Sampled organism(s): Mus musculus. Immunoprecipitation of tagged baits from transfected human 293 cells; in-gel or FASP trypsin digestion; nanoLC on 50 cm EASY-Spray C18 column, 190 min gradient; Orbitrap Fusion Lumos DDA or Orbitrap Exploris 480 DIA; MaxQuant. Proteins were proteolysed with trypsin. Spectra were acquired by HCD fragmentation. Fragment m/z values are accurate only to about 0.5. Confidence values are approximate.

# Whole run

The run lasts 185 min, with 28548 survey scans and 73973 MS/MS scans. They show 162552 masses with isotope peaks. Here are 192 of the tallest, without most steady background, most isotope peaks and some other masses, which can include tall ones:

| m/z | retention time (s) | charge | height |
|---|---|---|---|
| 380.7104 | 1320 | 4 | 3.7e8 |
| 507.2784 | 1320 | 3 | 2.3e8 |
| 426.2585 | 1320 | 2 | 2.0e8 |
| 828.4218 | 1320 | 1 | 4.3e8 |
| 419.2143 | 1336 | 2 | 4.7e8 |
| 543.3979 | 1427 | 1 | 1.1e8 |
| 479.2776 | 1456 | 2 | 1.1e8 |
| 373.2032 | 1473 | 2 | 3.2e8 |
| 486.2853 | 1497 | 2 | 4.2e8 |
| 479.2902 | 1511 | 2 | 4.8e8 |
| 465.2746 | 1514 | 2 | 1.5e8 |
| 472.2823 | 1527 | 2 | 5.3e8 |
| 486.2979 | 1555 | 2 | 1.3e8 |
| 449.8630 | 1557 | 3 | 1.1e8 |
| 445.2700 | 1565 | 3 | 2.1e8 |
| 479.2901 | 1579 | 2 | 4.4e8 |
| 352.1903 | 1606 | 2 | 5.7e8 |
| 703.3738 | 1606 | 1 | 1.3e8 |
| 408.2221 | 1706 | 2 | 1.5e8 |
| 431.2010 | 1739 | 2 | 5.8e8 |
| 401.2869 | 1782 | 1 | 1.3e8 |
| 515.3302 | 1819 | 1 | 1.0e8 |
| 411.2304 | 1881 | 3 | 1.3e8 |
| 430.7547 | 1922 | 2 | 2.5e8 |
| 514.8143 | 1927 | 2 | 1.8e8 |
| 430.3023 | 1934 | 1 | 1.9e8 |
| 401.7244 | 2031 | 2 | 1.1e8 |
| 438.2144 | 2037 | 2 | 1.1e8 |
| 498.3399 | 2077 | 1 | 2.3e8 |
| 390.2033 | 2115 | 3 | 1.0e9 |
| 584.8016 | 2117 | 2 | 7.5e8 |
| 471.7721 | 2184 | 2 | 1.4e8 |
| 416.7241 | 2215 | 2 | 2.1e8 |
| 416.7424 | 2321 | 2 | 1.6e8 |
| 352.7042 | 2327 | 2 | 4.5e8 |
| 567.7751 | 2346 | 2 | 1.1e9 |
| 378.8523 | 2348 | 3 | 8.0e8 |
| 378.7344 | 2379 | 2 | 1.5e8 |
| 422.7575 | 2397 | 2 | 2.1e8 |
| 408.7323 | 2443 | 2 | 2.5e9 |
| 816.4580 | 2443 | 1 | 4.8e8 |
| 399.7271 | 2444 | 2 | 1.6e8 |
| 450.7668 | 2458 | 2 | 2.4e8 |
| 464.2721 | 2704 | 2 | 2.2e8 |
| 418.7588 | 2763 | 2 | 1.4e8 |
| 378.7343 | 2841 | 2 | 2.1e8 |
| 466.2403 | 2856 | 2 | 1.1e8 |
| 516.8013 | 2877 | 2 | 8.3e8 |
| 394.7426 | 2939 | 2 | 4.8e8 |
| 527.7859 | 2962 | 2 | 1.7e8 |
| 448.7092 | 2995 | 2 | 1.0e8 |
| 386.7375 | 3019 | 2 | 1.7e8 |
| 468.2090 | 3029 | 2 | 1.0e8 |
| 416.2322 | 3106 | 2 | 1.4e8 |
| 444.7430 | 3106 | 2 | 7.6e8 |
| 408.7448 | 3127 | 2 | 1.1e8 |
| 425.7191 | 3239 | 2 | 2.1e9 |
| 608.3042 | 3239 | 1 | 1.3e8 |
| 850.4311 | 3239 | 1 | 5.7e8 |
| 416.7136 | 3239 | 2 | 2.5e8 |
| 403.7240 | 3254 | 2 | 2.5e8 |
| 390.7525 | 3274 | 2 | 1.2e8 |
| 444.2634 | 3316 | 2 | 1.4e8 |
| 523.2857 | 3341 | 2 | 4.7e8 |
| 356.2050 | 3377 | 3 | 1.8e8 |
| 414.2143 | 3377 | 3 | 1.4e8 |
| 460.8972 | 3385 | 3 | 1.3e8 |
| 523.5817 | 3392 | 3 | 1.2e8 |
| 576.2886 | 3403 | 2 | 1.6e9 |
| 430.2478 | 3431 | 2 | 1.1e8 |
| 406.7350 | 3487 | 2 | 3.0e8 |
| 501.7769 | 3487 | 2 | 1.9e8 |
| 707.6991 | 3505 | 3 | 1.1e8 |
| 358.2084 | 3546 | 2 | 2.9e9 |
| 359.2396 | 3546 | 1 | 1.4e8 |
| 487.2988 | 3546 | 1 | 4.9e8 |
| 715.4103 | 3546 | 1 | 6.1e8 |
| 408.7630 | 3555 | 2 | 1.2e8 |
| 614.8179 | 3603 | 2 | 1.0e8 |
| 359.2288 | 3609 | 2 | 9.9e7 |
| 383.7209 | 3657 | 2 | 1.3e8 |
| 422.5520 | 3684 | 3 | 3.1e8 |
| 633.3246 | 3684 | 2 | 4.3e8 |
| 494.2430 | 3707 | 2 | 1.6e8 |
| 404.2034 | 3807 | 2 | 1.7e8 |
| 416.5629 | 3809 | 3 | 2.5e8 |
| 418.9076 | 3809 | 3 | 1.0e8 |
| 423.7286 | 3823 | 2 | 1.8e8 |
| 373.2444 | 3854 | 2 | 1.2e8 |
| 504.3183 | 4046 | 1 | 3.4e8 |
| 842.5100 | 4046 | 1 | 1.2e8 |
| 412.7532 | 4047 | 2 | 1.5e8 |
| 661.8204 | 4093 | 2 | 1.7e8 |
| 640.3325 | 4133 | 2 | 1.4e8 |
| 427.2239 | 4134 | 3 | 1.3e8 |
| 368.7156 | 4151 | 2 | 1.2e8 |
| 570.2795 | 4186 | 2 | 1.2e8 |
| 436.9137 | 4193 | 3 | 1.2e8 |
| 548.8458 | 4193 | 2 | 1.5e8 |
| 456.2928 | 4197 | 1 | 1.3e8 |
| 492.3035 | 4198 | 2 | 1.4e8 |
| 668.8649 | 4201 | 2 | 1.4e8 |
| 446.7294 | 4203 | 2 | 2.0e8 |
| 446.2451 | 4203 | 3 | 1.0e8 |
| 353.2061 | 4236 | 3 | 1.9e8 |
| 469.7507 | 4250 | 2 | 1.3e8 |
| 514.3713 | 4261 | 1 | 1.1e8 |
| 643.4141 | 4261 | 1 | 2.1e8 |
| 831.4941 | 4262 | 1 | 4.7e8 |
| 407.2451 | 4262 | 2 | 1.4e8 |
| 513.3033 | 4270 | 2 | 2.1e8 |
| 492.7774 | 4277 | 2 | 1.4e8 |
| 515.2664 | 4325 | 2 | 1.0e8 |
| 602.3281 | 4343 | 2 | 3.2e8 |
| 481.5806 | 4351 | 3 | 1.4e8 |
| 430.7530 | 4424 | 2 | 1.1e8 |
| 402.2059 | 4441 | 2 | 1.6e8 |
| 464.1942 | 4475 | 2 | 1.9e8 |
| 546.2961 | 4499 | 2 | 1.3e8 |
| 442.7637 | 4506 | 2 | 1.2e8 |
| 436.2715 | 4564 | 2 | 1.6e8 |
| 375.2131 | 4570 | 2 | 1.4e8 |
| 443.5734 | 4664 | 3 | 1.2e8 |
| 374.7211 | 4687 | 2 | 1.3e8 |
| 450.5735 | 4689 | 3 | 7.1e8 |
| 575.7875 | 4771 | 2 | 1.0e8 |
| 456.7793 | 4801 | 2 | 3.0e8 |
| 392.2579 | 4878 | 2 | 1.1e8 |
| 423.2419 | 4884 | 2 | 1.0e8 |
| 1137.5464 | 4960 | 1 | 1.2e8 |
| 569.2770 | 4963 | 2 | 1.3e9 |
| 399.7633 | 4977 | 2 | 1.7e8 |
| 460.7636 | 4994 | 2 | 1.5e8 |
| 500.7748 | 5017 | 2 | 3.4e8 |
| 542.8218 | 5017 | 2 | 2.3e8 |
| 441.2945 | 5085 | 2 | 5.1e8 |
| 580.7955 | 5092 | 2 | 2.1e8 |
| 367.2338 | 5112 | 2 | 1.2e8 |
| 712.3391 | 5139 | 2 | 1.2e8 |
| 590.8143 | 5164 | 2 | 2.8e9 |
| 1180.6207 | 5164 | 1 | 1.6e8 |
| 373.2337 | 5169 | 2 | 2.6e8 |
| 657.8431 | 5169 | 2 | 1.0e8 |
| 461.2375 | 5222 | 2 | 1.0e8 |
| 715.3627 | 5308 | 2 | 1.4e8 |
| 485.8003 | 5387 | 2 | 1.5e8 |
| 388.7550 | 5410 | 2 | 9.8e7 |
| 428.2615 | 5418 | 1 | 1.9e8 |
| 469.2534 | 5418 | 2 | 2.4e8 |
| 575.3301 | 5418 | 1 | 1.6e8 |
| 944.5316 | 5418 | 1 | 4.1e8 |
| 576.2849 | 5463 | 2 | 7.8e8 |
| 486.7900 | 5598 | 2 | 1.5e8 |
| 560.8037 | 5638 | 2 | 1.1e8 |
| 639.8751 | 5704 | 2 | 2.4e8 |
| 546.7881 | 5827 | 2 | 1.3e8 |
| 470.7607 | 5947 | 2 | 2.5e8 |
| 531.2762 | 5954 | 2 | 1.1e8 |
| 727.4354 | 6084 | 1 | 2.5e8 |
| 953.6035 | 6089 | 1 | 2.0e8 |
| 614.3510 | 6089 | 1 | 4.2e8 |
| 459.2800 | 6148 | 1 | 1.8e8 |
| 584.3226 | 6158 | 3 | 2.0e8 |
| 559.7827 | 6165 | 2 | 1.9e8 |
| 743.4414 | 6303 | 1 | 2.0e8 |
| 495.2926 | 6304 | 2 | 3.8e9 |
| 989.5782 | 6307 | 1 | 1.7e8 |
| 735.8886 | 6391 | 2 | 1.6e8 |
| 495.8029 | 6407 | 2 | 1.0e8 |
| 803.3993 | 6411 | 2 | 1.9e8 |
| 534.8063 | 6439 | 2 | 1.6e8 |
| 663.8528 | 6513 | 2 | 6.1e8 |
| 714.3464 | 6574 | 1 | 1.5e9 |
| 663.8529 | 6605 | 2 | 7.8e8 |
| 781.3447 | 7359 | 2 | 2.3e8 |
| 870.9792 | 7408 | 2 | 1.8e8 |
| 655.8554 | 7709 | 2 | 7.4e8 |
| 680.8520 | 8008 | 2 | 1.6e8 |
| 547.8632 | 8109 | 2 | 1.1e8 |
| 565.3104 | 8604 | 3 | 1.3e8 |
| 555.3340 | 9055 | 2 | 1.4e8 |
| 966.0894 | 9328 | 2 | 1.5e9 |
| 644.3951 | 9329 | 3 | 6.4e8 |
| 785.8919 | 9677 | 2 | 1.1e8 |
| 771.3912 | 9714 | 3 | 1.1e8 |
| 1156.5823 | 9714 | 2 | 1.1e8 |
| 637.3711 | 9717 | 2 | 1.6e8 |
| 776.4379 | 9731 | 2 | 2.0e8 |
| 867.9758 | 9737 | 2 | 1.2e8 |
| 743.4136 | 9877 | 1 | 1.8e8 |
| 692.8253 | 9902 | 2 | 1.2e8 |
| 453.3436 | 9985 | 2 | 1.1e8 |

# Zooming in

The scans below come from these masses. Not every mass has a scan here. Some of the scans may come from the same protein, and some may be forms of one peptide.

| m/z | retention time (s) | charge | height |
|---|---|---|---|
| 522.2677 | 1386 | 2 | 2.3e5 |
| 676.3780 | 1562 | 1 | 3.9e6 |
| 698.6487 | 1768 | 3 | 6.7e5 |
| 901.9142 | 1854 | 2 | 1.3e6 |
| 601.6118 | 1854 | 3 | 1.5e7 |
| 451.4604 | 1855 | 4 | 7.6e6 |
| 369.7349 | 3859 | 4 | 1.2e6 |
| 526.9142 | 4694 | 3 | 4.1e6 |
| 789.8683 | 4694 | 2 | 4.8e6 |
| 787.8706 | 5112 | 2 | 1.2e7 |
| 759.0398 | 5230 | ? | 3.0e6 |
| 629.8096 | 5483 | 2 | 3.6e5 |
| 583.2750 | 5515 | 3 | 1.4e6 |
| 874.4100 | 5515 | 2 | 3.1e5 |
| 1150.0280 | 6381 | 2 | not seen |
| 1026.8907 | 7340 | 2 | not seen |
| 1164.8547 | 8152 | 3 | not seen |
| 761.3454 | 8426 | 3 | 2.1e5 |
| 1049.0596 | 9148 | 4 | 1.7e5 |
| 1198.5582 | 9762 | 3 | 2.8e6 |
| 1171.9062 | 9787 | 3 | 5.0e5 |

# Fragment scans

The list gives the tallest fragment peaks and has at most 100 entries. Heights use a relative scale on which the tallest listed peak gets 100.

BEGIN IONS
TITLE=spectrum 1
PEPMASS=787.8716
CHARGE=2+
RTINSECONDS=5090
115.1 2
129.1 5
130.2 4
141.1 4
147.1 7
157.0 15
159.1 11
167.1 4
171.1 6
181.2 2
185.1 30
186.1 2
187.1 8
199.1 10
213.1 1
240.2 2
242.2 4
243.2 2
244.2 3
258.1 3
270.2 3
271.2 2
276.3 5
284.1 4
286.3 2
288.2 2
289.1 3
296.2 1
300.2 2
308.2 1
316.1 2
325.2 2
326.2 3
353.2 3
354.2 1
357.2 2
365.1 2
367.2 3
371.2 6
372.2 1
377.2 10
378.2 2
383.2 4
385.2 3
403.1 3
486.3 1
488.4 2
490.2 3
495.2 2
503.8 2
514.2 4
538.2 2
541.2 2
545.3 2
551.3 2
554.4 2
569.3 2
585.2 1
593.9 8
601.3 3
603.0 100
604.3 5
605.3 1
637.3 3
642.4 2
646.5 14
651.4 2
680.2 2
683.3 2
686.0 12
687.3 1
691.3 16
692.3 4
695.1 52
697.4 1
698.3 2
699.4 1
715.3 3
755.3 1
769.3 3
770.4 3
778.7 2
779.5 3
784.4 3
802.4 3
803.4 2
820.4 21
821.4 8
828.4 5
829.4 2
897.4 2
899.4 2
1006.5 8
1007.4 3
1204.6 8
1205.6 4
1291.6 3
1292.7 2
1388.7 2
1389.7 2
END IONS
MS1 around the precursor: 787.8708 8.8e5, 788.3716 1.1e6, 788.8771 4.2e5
What it could be:
#1 GEPSPTWESNITEK 0.99
Assignments:
129.1 → y1-H2O
147.1 → y1
187.1 → b2
258.1 → y2-H2O
276.3 → y2
284.1 → b3
353.2 → b4-H2O
371.2 → b4
372.2 → b4 13C
377.2 → y3
378.2 → y3 13C
490.2 → y4
503.8 → y8++
551.3 → b6-H2O
569.3 → b6
593.9 → y10-H2O++
603.0 → y10++
604.3 → y5
605.3 → y5 13C
646.5 → y11++
686.0 → y12-H2O++
691.3 → y6
692.3 → y6 13C
695.1 → y12++
755.3 → b7
802.4 → y7-H2O
820.4 → y7
821.4 → y7 13C
1006.5 → y8
1007.4 → y8 13C
1204.6 → y10
1205.6 → y10 13C
1291.6 → y11
1292.7 → y11 13C

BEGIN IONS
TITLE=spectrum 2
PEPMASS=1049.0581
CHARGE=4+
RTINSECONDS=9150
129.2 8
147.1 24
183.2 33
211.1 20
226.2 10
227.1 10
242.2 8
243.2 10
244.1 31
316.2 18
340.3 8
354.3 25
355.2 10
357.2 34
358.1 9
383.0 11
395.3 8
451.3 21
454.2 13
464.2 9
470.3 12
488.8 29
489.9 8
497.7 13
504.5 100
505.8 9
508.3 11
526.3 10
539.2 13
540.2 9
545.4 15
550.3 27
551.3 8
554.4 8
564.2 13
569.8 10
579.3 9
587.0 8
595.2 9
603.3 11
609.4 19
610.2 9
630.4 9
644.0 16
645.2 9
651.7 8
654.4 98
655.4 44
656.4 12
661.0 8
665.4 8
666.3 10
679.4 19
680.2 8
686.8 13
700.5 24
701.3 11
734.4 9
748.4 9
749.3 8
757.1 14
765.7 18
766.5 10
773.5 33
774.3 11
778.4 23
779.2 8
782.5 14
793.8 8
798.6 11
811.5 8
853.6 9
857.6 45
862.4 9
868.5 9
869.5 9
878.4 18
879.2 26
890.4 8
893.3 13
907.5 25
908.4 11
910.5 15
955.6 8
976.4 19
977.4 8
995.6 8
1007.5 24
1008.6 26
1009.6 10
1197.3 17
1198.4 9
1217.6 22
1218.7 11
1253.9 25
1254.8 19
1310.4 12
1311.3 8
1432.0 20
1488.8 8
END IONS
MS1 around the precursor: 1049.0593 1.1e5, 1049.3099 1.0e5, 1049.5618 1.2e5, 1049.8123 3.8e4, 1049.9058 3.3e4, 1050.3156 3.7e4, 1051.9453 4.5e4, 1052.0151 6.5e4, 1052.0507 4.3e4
What it could be:
#1 NAQHVEVESIPLPDM(ox)PHAPSNILIQDIPLPGAQPPSILK isolated at M+1 0.75
#2 NAQHVEVESIPLPDM(ox)PHAPSN(deam)ILIQDIPLPGAQPPSILK 0.05
#3 anything else 0.20
Deamidation and a 13C precursor both add about 1 Da.
Assignments (best match):
129.2 → y1-H2O
147.1 → y1
226.2 → b4++
242.2 → y2-H2O
243.2 → y2-NH3
340.3 → b6++
451.3 → b4
454.2 → b8++
497.7 → b9++
504.5 → y10++
550.3 → b5
551.3 → b5 13C
554.4 → b10++
609.4 → y12++
654.4 → y6
655.4 → y6 13C
679.4 → b6
680.2 → b6 13C
765.7 → b14++
778.4 → b7
779.2 → b7 13C
782.5 → y7
853.6 → y8
890.4 → b8-NH3
907.5 → b8
908.4 → b8 13C
910.5 → y9
976.4 → b9-H2O
1007.5 → y10
1197.3 → b22++
1217.6 → y12
1218.7 → y12 13C
1253.9 → b23++
1310.4 → b24++
1432.0 → b26++

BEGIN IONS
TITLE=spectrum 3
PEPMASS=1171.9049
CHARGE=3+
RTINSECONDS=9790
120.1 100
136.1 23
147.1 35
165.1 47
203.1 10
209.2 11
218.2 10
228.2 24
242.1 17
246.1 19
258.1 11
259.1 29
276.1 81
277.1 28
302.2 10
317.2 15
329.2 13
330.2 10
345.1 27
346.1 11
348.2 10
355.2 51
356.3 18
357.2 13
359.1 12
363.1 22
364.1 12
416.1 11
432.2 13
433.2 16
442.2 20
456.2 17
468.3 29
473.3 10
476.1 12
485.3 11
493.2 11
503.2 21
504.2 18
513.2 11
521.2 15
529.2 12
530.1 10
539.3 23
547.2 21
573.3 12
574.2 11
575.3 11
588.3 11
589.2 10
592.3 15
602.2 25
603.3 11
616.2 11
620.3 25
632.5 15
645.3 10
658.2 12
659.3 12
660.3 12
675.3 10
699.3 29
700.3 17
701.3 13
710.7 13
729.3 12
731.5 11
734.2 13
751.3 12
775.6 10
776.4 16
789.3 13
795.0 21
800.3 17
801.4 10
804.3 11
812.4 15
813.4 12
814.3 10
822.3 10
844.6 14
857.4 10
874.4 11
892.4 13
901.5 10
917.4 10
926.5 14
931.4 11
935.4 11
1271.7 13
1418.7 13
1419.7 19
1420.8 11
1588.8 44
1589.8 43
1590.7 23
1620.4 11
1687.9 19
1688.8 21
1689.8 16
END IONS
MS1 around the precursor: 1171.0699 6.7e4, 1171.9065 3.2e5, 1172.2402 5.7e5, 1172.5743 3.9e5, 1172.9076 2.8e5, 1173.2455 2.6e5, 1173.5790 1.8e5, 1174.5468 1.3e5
What it could be:
#1 FQSSAVMALQEASEAYLVGLFEDTNLC(cam)AIHAK 0.99
Assignments:
120.1 → immonium F
136.1 → immonium Y
147.1 → y1
218.2 → y2
258.1 → b2-H2O
259.1 → b2-NH3
276.1 → b2
345.1 → b3-H2O
355.2 → y3
356.3 → y3 13C
363.1 → b3
432.2 → b4-H2O
468.3 → y4
493.2 → a5
503.2 → b5-H2O
521.2 → b5
539.3 → y5
592.3 → a6
602.2 → b6-H2O
620.3 → b6
699.3 → y6
700.3 → y6 13C
751.3 → b7
795.0 → y14++
812.4 → y7
822.3 → b8
844.6 → y15++
857.4 → b16++
917.4 → b9-H2O
926.5 → y8
935.4 → b9
1271.7 → y11
1418.7 → y12
1588.8 → y14
1589.8 → y14 13C
1687.9 → y15
1688.8 → y15 13C

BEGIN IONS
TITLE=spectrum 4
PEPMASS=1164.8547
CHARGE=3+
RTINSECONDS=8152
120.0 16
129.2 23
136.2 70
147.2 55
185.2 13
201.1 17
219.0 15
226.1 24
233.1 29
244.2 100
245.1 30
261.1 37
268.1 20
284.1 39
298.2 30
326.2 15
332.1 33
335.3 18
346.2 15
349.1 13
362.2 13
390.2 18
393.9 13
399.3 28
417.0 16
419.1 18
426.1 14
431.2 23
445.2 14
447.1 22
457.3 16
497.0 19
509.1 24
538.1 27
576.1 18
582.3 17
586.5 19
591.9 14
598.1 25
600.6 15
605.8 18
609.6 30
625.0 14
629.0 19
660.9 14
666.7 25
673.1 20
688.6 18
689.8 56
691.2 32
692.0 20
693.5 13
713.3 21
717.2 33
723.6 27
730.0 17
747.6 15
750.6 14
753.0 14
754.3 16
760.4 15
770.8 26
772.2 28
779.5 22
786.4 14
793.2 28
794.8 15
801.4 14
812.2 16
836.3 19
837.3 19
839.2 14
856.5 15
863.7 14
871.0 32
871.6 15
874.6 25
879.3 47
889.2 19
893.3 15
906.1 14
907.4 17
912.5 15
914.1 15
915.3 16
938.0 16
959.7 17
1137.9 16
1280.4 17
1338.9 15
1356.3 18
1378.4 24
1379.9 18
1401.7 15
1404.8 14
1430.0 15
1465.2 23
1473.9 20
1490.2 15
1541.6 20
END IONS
What it could be: no reliable match

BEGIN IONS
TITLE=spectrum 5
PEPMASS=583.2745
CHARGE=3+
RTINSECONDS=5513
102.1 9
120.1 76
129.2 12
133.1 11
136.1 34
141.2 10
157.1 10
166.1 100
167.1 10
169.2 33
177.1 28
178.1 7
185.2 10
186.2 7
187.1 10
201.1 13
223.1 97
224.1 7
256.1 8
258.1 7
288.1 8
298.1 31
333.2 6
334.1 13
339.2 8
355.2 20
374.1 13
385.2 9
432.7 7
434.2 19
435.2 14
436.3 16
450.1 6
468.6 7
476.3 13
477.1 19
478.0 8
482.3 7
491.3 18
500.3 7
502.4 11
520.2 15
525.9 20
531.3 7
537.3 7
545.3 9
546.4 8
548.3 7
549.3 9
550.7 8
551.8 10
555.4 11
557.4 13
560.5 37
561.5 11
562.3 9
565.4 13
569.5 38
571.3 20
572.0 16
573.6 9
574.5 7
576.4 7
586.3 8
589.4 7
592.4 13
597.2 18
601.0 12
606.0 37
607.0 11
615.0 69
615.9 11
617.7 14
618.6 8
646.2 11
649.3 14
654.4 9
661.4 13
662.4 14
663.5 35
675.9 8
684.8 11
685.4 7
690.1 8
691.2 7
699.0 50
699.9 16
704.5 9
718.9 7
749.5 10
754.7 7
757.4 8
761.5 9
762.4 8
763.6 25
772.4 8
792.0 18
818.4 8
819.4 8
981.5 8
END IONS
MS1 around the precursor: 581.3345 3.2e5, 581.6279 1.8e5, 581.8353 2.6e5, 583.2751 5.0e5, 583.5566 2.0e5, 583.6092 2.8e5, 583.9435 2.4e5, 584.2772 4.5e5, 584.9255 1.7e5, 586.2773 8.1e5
What it could be:
#1 KPLHLDGGYC(cam)SPAEGF 0.99
Assignments:
120.1 → immonium F
136.1 → immonium Y
166.1 → y1
223.1 → y2
334.1 → y3-H2O
339.2 → b3
476.3 → b4
491.3 → b9++
520.2 → y5
571.3 → b10++ or b5-H2O
589.4 → b5
606.0 → b11-H2O++
615.0 → b11++
663.5 → b12++
699.0 → b13++
704.5 → b6
761.5 → b7
763.6 → b14++
792.0 → b15++
818.4 → b8
981.5 → b9

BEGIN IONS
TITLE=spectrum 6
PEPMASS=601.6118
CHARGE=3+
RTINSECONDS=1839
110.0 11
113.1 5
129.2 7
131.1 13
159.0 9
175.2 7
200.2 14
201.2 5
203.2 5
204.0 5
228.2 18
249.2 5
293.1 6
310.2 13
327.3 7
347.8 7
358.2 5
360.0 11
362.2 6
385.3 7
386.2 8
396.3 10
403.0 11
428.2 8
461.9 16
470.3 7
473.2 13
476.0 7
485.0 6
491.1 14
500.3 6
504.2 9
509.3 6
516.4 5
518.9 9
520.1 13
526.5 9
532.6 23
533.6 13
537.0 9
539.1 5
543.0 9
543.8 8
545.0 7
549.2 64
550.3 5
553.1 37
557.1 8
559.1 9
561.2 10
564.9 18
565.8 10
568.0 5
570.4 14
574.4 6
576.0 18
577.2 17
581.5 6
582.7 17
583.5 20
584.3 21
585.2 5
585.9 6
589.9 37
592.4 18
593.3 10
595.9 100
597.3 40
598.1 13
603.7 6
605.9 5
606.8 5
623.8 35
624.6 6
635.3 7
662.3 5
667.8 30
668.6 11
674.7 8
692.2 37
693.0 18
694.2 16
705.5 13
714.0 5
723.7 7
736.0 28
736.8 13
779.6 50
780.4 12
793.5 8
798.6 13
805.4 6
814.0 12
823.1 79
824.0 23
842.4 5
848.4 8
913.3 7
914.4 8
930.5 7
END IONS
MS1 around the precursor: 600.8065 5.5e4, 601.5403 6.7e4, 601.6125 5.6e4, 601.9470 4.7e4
What it could be:
#1 GTSSSHC(cam)RPQENISSR 0.99
Assignments:
110.0 → immonium H
131.1 → a2
159.0 → b2
520.1 → y13+++
543.8 → y9++ or b15+++
549.2 → y14+++
557.1 → b6
595.9 → precursor-H2O+++
623.8 → y10++
692.2 → y11++
705.5 → y6
736.0 → y12++
779.6 → y13++
823.1 → y14++
930.5 → y8

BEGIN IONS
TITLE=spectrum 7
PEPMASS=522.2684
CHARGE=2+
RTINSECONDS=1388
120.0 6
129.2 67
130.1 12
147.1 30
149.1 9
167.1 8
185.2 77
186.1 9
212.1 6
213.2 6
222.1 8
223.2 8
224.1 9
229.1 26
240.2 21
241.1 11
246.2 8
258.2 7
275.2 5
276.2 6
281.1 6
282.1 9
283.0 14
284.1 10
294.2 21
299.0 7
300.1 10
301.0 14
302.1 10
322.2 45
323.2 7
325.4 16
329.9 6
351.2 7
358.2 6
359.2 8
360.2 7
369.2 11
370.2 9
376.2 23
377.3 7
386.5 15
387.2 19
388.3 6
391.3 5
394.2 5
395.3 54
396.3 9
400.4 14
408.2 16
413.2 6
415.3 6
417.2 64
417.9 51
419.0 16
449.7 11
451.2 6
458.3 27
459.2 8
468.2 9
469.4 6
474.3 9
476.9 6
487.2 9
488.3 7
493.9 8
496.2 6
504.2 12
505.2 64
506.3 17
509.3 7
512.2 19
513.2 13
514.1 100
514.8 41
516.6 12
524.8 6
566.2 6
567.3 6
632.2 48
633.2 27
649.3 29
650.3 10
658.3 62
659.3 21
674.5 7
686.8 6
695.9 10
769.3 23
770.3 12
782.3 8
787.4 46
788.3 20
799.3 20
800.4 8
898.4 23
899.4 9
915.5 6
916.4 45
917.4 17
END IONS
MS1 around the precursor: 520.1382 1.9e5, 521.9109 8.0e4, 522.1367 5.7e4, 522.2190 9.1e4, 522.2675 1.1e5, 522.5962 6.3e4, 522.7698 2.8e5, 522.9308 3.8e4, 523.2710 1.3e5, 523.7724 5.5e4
What it could be: none found

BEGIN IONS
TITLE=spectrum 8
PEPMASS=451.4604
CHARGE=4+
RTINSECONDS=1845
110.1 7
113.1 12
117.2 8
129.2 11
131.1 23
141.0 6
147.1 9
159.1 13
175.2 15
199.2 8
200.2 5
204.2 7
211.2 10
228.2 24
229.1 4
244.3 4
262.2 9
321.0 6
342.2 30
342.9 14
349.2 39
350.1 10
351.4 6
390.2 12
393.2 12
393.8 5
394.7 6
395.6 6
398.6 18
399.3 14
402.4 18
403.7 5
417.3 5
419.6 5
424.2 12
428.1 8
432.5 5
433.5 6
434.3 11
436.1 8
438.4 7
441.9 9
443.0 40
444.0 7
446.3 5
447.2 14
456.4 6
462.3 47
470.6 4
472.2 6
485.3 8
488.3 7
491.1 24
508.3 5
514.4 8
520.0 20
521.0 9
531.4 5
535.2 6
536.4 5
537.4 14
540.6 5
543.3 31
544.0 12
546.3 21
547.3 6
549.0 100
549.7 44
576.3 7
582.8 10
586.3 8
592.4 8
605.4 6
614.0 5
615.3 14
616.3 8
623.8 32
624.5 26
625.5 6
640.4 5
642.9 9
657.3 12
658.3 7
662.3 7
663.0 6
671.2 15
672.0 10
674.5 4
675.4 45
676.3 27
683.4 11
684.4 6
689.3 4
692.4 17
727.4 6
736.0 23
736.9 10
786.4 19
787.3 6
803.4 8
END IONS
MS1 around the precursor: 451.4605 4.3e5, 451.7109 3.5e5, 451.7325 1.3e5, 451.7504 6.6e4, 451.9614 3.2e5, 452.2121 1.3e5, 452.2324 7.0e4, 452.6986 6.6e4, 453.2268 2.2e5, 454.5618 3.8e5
Same neutral mass as scan 6, at another charge and at about the same time. Shared peaks include scan 6's b2, y10++, y11++, y12++ and y14+++.
What it could be:
#1 GTSSSHC(cam)RPQENISSR 0.99
Assignments:
110.1 → immonium H
131.1 → a2
141.0 → b2-H2O
159.1 → b2
175.2 → y1
228.2 → b3-H2O
262.2 → y2
349.2 → y3
350.1 → y3 13C
447.2 → precursor-H2O++++
462.3 → y4
549.0 → y14+++
549.7 → b10++
576.3 → y5
623.8 → y10++
671.2 → b12++
692.4 → y11++
736.0 → y12++

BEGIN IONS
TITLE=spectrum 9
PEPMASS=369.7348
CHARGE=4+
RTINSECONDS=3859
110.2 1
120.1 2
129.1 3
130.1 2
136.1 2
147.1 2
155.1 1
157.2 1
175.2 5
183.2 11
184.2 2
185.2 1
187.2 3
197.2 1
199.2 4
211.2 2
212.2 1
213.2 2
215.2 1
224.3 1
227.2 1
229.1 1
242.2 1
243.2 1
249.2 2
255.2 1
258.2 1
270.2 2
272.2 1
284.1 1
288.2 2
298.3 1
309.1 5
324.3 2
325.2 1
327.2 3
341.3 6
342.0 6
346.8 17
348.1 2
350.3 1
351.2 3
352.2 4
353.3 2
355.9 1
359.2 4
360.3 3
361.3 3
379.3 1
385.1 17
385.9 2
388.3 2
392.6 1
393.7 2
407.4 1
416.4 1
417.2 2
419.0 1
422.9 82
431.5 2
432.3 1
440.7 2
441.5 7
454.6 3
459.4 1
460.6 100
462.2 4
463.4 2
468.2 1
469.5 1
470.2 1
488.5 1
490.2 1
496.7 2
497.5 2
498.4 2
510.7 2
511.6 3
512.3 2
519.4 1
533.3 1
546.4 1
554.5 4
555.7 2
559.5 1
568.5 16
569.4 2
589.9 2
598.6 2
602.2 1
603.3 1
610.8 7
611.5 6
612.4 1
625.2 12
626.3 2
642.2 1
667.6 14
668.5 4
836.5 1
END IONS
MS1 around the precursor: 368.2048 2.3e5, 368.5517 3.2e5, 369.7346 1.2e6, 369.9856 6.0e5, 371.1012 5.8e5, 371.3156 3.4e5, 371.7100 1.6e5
What it could be:
#1 (ac)-RAPSARALLLIPR 0.90
Assignments:
175.2 → y1
199.2 → b1
341.3 → b6++
385.1 → y3
385.9 → y3 13C
611.5 → y5
612.4 → y5 13C

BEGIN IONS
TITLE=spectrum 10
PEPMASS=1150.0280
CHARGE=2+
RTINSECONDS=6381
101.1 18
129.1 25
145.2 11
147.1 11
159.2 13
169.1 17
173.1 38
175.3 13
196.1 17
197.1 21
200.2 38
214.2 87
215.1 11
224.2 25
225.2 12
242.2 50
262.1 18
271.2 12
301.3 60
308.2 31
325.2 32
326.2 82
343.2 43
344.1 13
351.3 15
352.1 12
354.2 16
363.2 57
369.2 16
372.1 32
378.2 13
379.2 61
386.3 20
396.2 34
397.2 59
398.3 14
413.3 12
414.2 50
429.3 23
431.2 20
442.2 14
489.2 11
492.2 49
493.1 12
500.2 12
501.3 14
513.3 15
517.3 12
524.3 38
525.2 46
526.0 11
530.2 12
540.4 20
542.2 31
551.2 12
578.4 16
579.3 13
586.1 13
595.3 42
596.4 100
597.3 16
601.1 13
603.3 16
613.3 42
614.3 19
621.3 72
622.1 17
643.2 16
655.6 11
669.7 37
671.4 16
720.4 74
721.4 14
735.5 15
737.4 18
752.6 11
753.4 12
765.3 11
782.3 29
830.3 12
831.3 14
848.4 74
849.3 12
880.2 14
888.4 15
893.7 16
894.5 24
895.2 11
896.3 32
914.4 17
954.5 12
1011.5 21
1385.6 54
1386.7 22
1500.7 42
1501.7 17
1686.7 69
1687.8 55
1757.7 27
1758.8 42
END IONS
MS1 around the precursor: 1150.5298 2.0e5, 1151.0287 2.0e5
What it could be:
#1 QITAQAWDGTTDYQVEETSR 0.99
Assignments:
101.1 → a1
159.2 → immonium W
175.3 → y1
214.2 → a2
224.2 → b2-H2O
242.2 → b2
262.1 → y2
325.2 → b3-H2O
326.2 → b3-NH3
343.2 → b3
363.2 → y3
386.3 → a4
396.2 → b4-H2O
397.2 → b4-NH3
398.3 → b4-NH3 13C
414.2 → b4
492.2 → y4
493.1 → y4 13C
524.3 → b5-H2O
525.2 → b5-NH3
542.2 → b5
595.3 → b6-H2O
596.4 → b6-NH3
597.3 → b6-NH3 13C
603.3 → y5-H2O
613.3 → b6
621.3 → y5
622.1 → y5 13C
720.4 → y6
721.4 → y6 13C
848.4 → y7
849.3 → y7 13C
896.3 → b8-H2O
914.4 → b8
954.5 → b9-NH3
1011.5 → y8
1385.6 → y12
1386.7 → y12 13C
1500.7 → y13
1501.7 → y13 13C
1686.7 → y14
1687.8 → y14 13C
1757.7 → y15

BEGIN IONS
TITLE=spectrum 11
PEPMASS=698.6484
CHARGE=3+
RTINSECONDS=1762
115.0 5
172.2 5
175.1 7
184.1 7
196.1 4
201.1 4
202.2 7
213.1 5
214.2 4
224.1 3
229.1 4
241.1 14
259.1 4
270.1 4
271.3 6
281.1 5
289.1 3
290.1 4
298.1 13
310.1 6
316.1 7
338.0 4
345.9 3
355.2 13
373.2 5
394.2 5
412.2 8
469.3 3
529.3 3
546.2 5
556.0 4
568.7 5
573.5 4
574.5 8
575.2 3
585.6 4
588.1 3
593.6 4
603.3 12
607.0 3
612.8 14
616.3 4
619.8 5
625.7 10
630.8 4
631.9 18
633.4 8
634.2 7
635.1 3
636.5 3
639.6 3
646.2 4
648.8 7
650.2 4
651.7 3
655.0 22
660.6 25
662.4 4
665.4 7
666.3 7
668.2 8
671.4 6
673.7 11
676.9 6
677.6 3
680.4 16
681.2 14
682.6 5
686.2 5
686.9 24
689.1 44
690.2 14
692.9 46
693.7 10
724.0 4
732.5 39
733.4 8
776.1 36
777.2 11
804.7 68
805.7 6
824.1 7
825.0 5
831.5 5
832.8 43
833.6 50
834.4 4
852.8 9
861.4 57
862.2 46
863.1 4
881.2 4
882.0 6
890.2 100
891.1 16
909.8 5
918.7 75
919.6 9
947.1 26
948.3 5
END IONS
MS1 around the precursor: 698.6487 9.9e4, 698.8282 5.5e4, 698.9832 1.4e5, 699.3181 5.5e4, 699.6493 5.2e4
What it could be: unassigned

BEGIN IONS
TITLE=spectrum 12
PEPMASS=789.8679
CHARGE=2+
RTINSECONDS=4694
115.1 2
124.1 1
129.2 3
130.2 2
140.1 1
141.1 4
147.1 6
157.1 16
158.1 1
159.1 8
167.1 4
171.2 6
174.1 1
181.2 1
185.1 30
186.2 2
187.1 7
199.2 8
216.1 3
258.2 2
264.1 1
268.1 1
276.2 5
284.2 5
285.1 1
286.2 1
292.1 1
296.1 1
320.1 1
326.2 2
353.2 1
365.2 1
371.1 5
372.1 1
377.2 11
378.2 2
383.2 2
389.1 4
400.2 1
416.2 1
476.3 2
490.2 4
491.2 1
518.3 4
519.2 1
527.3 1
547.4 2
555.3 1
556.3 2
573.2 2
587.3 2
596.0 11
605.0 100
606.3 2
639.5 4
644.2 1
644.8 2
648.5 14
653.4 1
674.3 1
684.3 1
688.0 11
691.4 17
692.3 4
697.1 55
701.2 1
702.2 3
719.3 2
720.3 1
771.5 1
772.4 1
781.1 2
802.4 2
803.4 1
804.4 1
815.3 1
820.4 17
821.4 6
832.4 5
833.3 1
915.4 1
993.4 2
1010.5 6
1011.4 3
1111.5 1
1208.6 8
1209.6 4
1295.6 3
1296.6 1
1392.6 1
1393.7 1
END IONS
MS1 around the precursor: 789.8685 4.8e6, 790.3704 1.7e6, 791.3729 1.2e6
Against scan 1, the neutral mass is about 3.99 Da heavier. Recurring here: scan 1's b3, b4, y1, y2, y3, y4, y6 and y7. Shifted by that mass, divided by the ion's charge: that scan's y8 to 1010.5, y10 to 1208.6, y10++ to 605.0, y11 to 1295.6, y11++ to 648.5.
What it could be:
#1 GEPSPTW(kyn)ESNITEK 0.90
Assignments:
129.2 → y1-H2O
147.1 → y1
159.1 → a2
187.1 → b2
258.2 → y2-H2O
276.2 → y2
284.2 → b3
371.1 → b4
372.1 → b4 13C
377.2 → y3
378.2 → y3 13C
490.2 → y4
491.2 → y4 13C
587.3 → y5-NH3
596.0 → y10-H2O++
605.0 → y10++
648.5 → y11++
688.0 → y12-H2O++
691.4 → y6
692.3 → y6 13C
697.1 → y12++
820.4 → y7
821.4 → y7 13C
1010.5 → y8
1011.4 → y8 13C
1208.6 → y10
1209.6 → y10 13C
1295.6 → y11
1296.6 → y11 13C

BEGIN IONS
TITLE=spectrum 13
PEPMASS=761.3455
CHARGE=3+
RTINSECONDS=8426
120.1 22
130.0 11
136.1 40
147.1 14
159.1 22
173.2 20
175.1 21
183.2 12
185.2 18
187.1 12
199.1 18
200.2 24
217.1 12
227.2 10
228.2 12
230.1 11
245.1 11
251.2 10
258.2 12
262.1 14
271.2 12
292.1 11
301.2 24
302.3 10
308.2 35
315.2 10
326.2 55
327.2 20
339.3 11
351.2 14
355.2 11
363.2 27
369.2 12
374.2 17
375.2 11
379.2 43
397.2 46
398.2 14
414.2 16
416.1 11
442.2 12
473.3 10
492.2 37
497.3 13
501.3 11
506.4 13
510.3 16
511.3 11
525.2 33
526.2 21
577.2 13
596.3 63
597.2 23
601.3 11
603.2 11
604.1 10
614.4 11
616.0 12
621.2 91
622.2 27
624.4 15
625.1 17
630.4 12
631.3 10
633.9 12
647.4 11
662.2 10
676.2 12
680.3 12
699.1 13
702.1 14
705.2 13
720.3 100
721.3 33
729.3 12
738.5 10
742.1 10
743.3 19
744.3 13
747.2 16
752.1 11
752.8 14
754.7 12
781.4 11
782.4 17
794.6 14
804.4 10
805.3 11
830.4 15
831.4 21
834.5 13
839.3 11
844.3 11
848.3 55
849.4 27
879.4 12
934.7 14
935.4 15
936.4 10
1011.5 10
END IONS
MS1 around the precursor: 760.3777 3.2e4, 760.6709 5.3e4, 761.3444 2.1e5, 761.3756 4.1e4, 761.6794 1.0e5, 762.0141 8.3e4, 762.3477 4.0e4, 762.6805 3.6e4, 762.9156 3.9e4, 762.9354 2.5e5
Compared with scan 10, the neutral mass is about 17.03 Da lighter. Shared peaks include that scan's y1, y2, y3, y4, y5, y6, y7 and y8. Moved by the same mass: scan 10's b3 to 326.2, b4 to 397.2, b5 to 525.2, b6 to 596.3.
What it could be:
#1 (pyro)-QITAQAWDGTTDYQVEETSR 0.99
Assignments:
136.1 → immonium Y
159.1 → immonium W
175.1 → y1
245.1 → y2-NH3
262.1 → y2
308.2 → b3-H2O
326.2 → b3
363.2 → y3
379.2 → b4-H2O
397.2 → b4
398.2 → b4 13C
492.2 → y4
525.2 → b5
596.3 → b6
597.2 → b6 13C
614.4 → y10++
621.2 → y5
622.2 → y5 13C
720.3 → y6
721.3 → y6 13C
830.4 → y7-H2O
831.4 → b15++ or y7-NH3
848.3 → y7
849.4 → y7 13C
879.4 → y15++ or b8-H2O
1011.5 → y8

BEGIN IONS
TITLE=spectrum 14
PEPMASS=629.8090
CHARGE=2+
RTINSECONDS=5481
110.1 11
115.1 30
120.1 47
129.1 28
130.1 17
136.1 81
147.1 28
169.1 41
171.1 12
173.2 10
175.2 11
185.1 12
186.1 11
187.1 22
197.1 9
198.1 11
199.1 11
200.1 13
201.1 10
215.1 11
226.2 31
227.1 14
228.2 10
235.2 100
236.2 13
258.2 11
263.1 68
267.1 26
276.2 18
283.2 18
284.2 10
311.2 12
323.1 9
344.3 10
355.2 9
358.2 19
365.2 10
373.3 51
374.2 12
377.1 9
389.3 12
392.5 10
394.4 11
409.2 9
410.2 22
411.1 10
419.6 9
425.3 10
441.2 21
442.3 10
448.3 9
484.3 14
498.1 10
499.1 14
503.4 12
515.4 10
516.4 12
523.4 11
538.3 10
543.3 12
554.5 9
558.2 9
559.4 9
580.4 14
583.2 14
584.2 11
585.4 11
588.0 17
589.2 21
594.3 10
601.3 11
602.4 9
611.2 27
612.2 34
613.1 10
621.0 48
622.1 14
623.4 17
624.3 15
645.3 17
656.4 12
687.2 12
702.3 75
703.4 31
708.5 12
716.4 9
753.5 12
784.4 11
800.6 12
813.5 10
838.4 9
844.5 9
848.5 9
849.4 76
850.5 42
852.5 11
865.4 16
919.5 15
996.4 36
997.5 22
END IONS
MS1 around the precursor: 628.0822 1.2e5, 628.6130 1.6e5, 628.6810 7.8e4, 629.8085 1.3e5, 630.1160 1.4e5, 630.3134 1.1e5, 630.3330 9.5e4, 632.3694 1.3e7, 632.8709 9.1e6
What it could be:
#1 VYFFGSGQPEK 0.99
Assignments:
120.1 → immonium F
129.1 → y1-H2O
136.1 → immonium Y
147.1 → y1
235.2 → a2
258.2 → y2-H2O
263.1 → b2
276.2 → y2
355.2 → y3-H2O
373.3 → y3
374.2 → y3 13C
410.2 → b3
425.3 → y8++
484.3 → y4-NH3
558.2 → y5
580.4 → y10++
621.0 → precursor-H2O++
645.3 → y6
702.3 → y7
703.4 → y7 13C
849.4 → y8
850.5 → y8 13C
996.4 → y9
997.5 → y9 13C

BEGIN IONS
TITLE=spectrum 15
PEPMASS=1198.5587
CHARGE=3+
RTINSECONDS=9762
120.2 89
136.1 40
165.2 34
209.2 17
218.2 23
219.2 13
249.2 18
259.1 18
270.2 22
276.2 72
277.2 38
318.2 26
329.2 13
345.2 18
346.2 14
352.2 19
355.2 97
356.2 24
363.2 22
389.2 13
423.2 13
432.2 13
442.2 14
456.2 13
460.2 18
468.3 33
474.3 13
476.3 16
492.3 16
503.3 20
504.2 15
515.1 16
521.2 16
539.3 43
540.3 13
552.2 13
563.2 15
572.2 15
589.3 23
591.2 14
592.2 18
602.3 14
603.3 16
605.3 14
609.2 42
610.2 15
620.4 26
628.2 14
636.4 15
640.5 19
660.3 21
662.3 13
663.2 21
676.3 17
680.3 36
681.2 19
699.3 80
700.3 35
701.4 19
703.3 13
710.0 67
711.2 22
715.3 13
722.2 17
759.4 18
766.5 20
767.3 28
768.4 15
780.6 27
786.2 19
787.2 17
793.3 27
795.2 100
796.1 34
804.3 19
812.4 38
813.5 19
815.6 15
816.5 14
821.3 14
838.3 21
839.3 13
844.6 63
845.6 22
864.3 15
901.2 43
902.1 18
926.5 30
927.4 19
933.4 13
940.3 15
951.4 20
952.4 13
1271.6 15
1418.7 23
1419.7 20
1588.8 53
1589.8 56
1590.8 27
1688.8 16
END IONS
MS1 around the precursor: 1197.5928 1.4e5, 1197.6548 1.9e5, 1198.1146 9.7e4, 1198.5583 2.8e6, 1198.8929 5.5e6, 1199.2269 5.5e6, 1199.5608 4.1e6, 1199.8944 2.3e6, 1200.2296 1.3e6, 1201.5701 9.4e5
What it could be: no peptide assigned

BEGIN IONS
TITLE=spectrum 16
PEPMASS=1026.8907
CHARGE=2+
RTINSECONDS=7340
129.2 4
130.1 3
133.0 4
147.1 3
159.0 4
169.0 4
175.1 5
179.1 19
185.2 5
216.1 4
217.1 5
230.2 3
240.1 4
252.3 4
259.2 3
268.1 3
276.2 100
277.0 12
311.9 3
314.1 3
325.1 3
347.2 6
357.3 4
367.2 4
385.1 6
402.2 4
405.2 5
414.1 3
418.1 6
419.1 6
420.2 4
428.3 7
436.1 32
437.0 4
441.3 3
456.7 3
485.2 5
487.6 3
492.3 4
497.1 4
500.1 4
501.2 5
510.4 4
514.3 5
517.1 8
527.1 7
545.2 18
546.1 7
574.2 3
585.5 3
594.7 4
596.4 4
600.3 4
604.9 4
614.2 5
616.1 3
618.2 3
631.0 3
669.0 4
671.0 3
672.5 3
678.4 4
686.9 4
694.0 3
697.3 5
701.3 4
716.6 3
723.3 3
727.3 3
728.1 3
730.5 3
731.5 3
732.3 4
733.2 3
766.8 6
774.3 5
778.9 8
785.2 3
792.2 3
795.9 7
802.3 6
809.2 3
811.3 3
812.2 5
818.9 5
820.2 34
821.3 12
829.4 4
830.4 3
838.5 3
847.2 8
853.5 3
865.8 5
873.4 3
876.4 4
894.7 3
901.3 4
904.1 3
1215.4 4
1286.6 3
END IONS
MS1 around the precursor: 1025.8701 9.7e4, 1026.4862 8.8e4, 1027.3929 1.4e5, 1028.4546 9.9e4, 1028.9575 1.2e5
What it could be:
#1 C(cam)GDSPNSEGETVPTWC(cam)PC(cam) 0.99
Assignments:
133.0 → a1
159.0 → immonium W
179.1 → y1
276.2 → y2
402.2 → b4-H2O
418.1 → y3-H2O
436.1 → y3
437.0 → y3 13C
517.1 → b5
614.2 → b6-NH3
701.3 → b7-NH3
723.3 → y5
802.3 → y6-H2O
820.2 → y6
821.3 → y6 13C
829.4 → b8-H2O
847.2 → b8
901.3 → y7-H2O
1215.4 → b12-H2O

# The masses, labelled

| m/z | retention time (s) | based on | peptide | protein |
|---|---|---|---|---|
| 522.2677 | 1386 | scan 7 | unlabelled | - |
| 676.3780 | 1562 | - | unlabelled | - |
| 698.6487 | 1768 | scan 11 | unlabelled | - |
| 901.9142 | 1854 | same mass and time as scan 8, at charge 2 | GTSSSHC(cam)RPQENISSR | - |
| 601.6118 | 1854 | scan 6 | GTSSSHC(cam)RPQENISSR | - |
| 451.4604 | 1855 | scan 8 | GTSSSHC(cam)RPQENISSR | - |
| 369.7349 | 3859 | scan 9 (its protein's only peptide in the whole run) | (ac)-RAPSARALLLIPR | Abcb10 (rests on one peptide) |
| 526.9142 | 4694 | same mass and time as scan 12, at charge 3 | GEPSPTW(kyn)ESNITEK | - |
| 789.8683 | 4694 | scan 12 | GEPSPTW(kyn)ESNITEK | - |
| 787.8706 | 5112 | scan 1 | GEPSPTWESNITEK | - |
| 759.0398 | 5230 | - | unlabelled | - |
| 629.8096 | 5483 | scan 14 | VYFFGSGQPEK | - |
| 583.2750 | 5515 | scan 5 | KPLHLDGGYC(cam)SPAEGF | - |
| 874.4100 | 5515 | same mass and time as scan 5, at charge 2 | KPLHLDGGYC(cam)SPAEGF | - |
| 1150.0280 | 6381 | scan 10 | QITAQAWDGTTDYQVEETSR | - |
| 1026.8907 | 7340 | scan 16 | C(cam)GDSPNSEGETVPTWC(cam)PC(cam) | - |
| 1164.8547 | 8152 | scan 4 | unlabelled | - |
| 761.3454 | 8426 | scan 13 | (pyro)-QITAQAWDGTTDYQVEETSR | - |
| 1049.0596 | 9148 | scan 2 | NAQHVEVESIPLPDM(ox)PHAPSNILIQDIPLPGAQPPSILK isolated at M+1 (uncertain) | - |
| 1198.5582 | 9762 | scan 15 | unlabelled | - |
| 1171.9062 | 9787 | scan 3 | FQSSAVMALQEASEAYLVGLFEDTNLC(cam)AIHAK | H3c2 |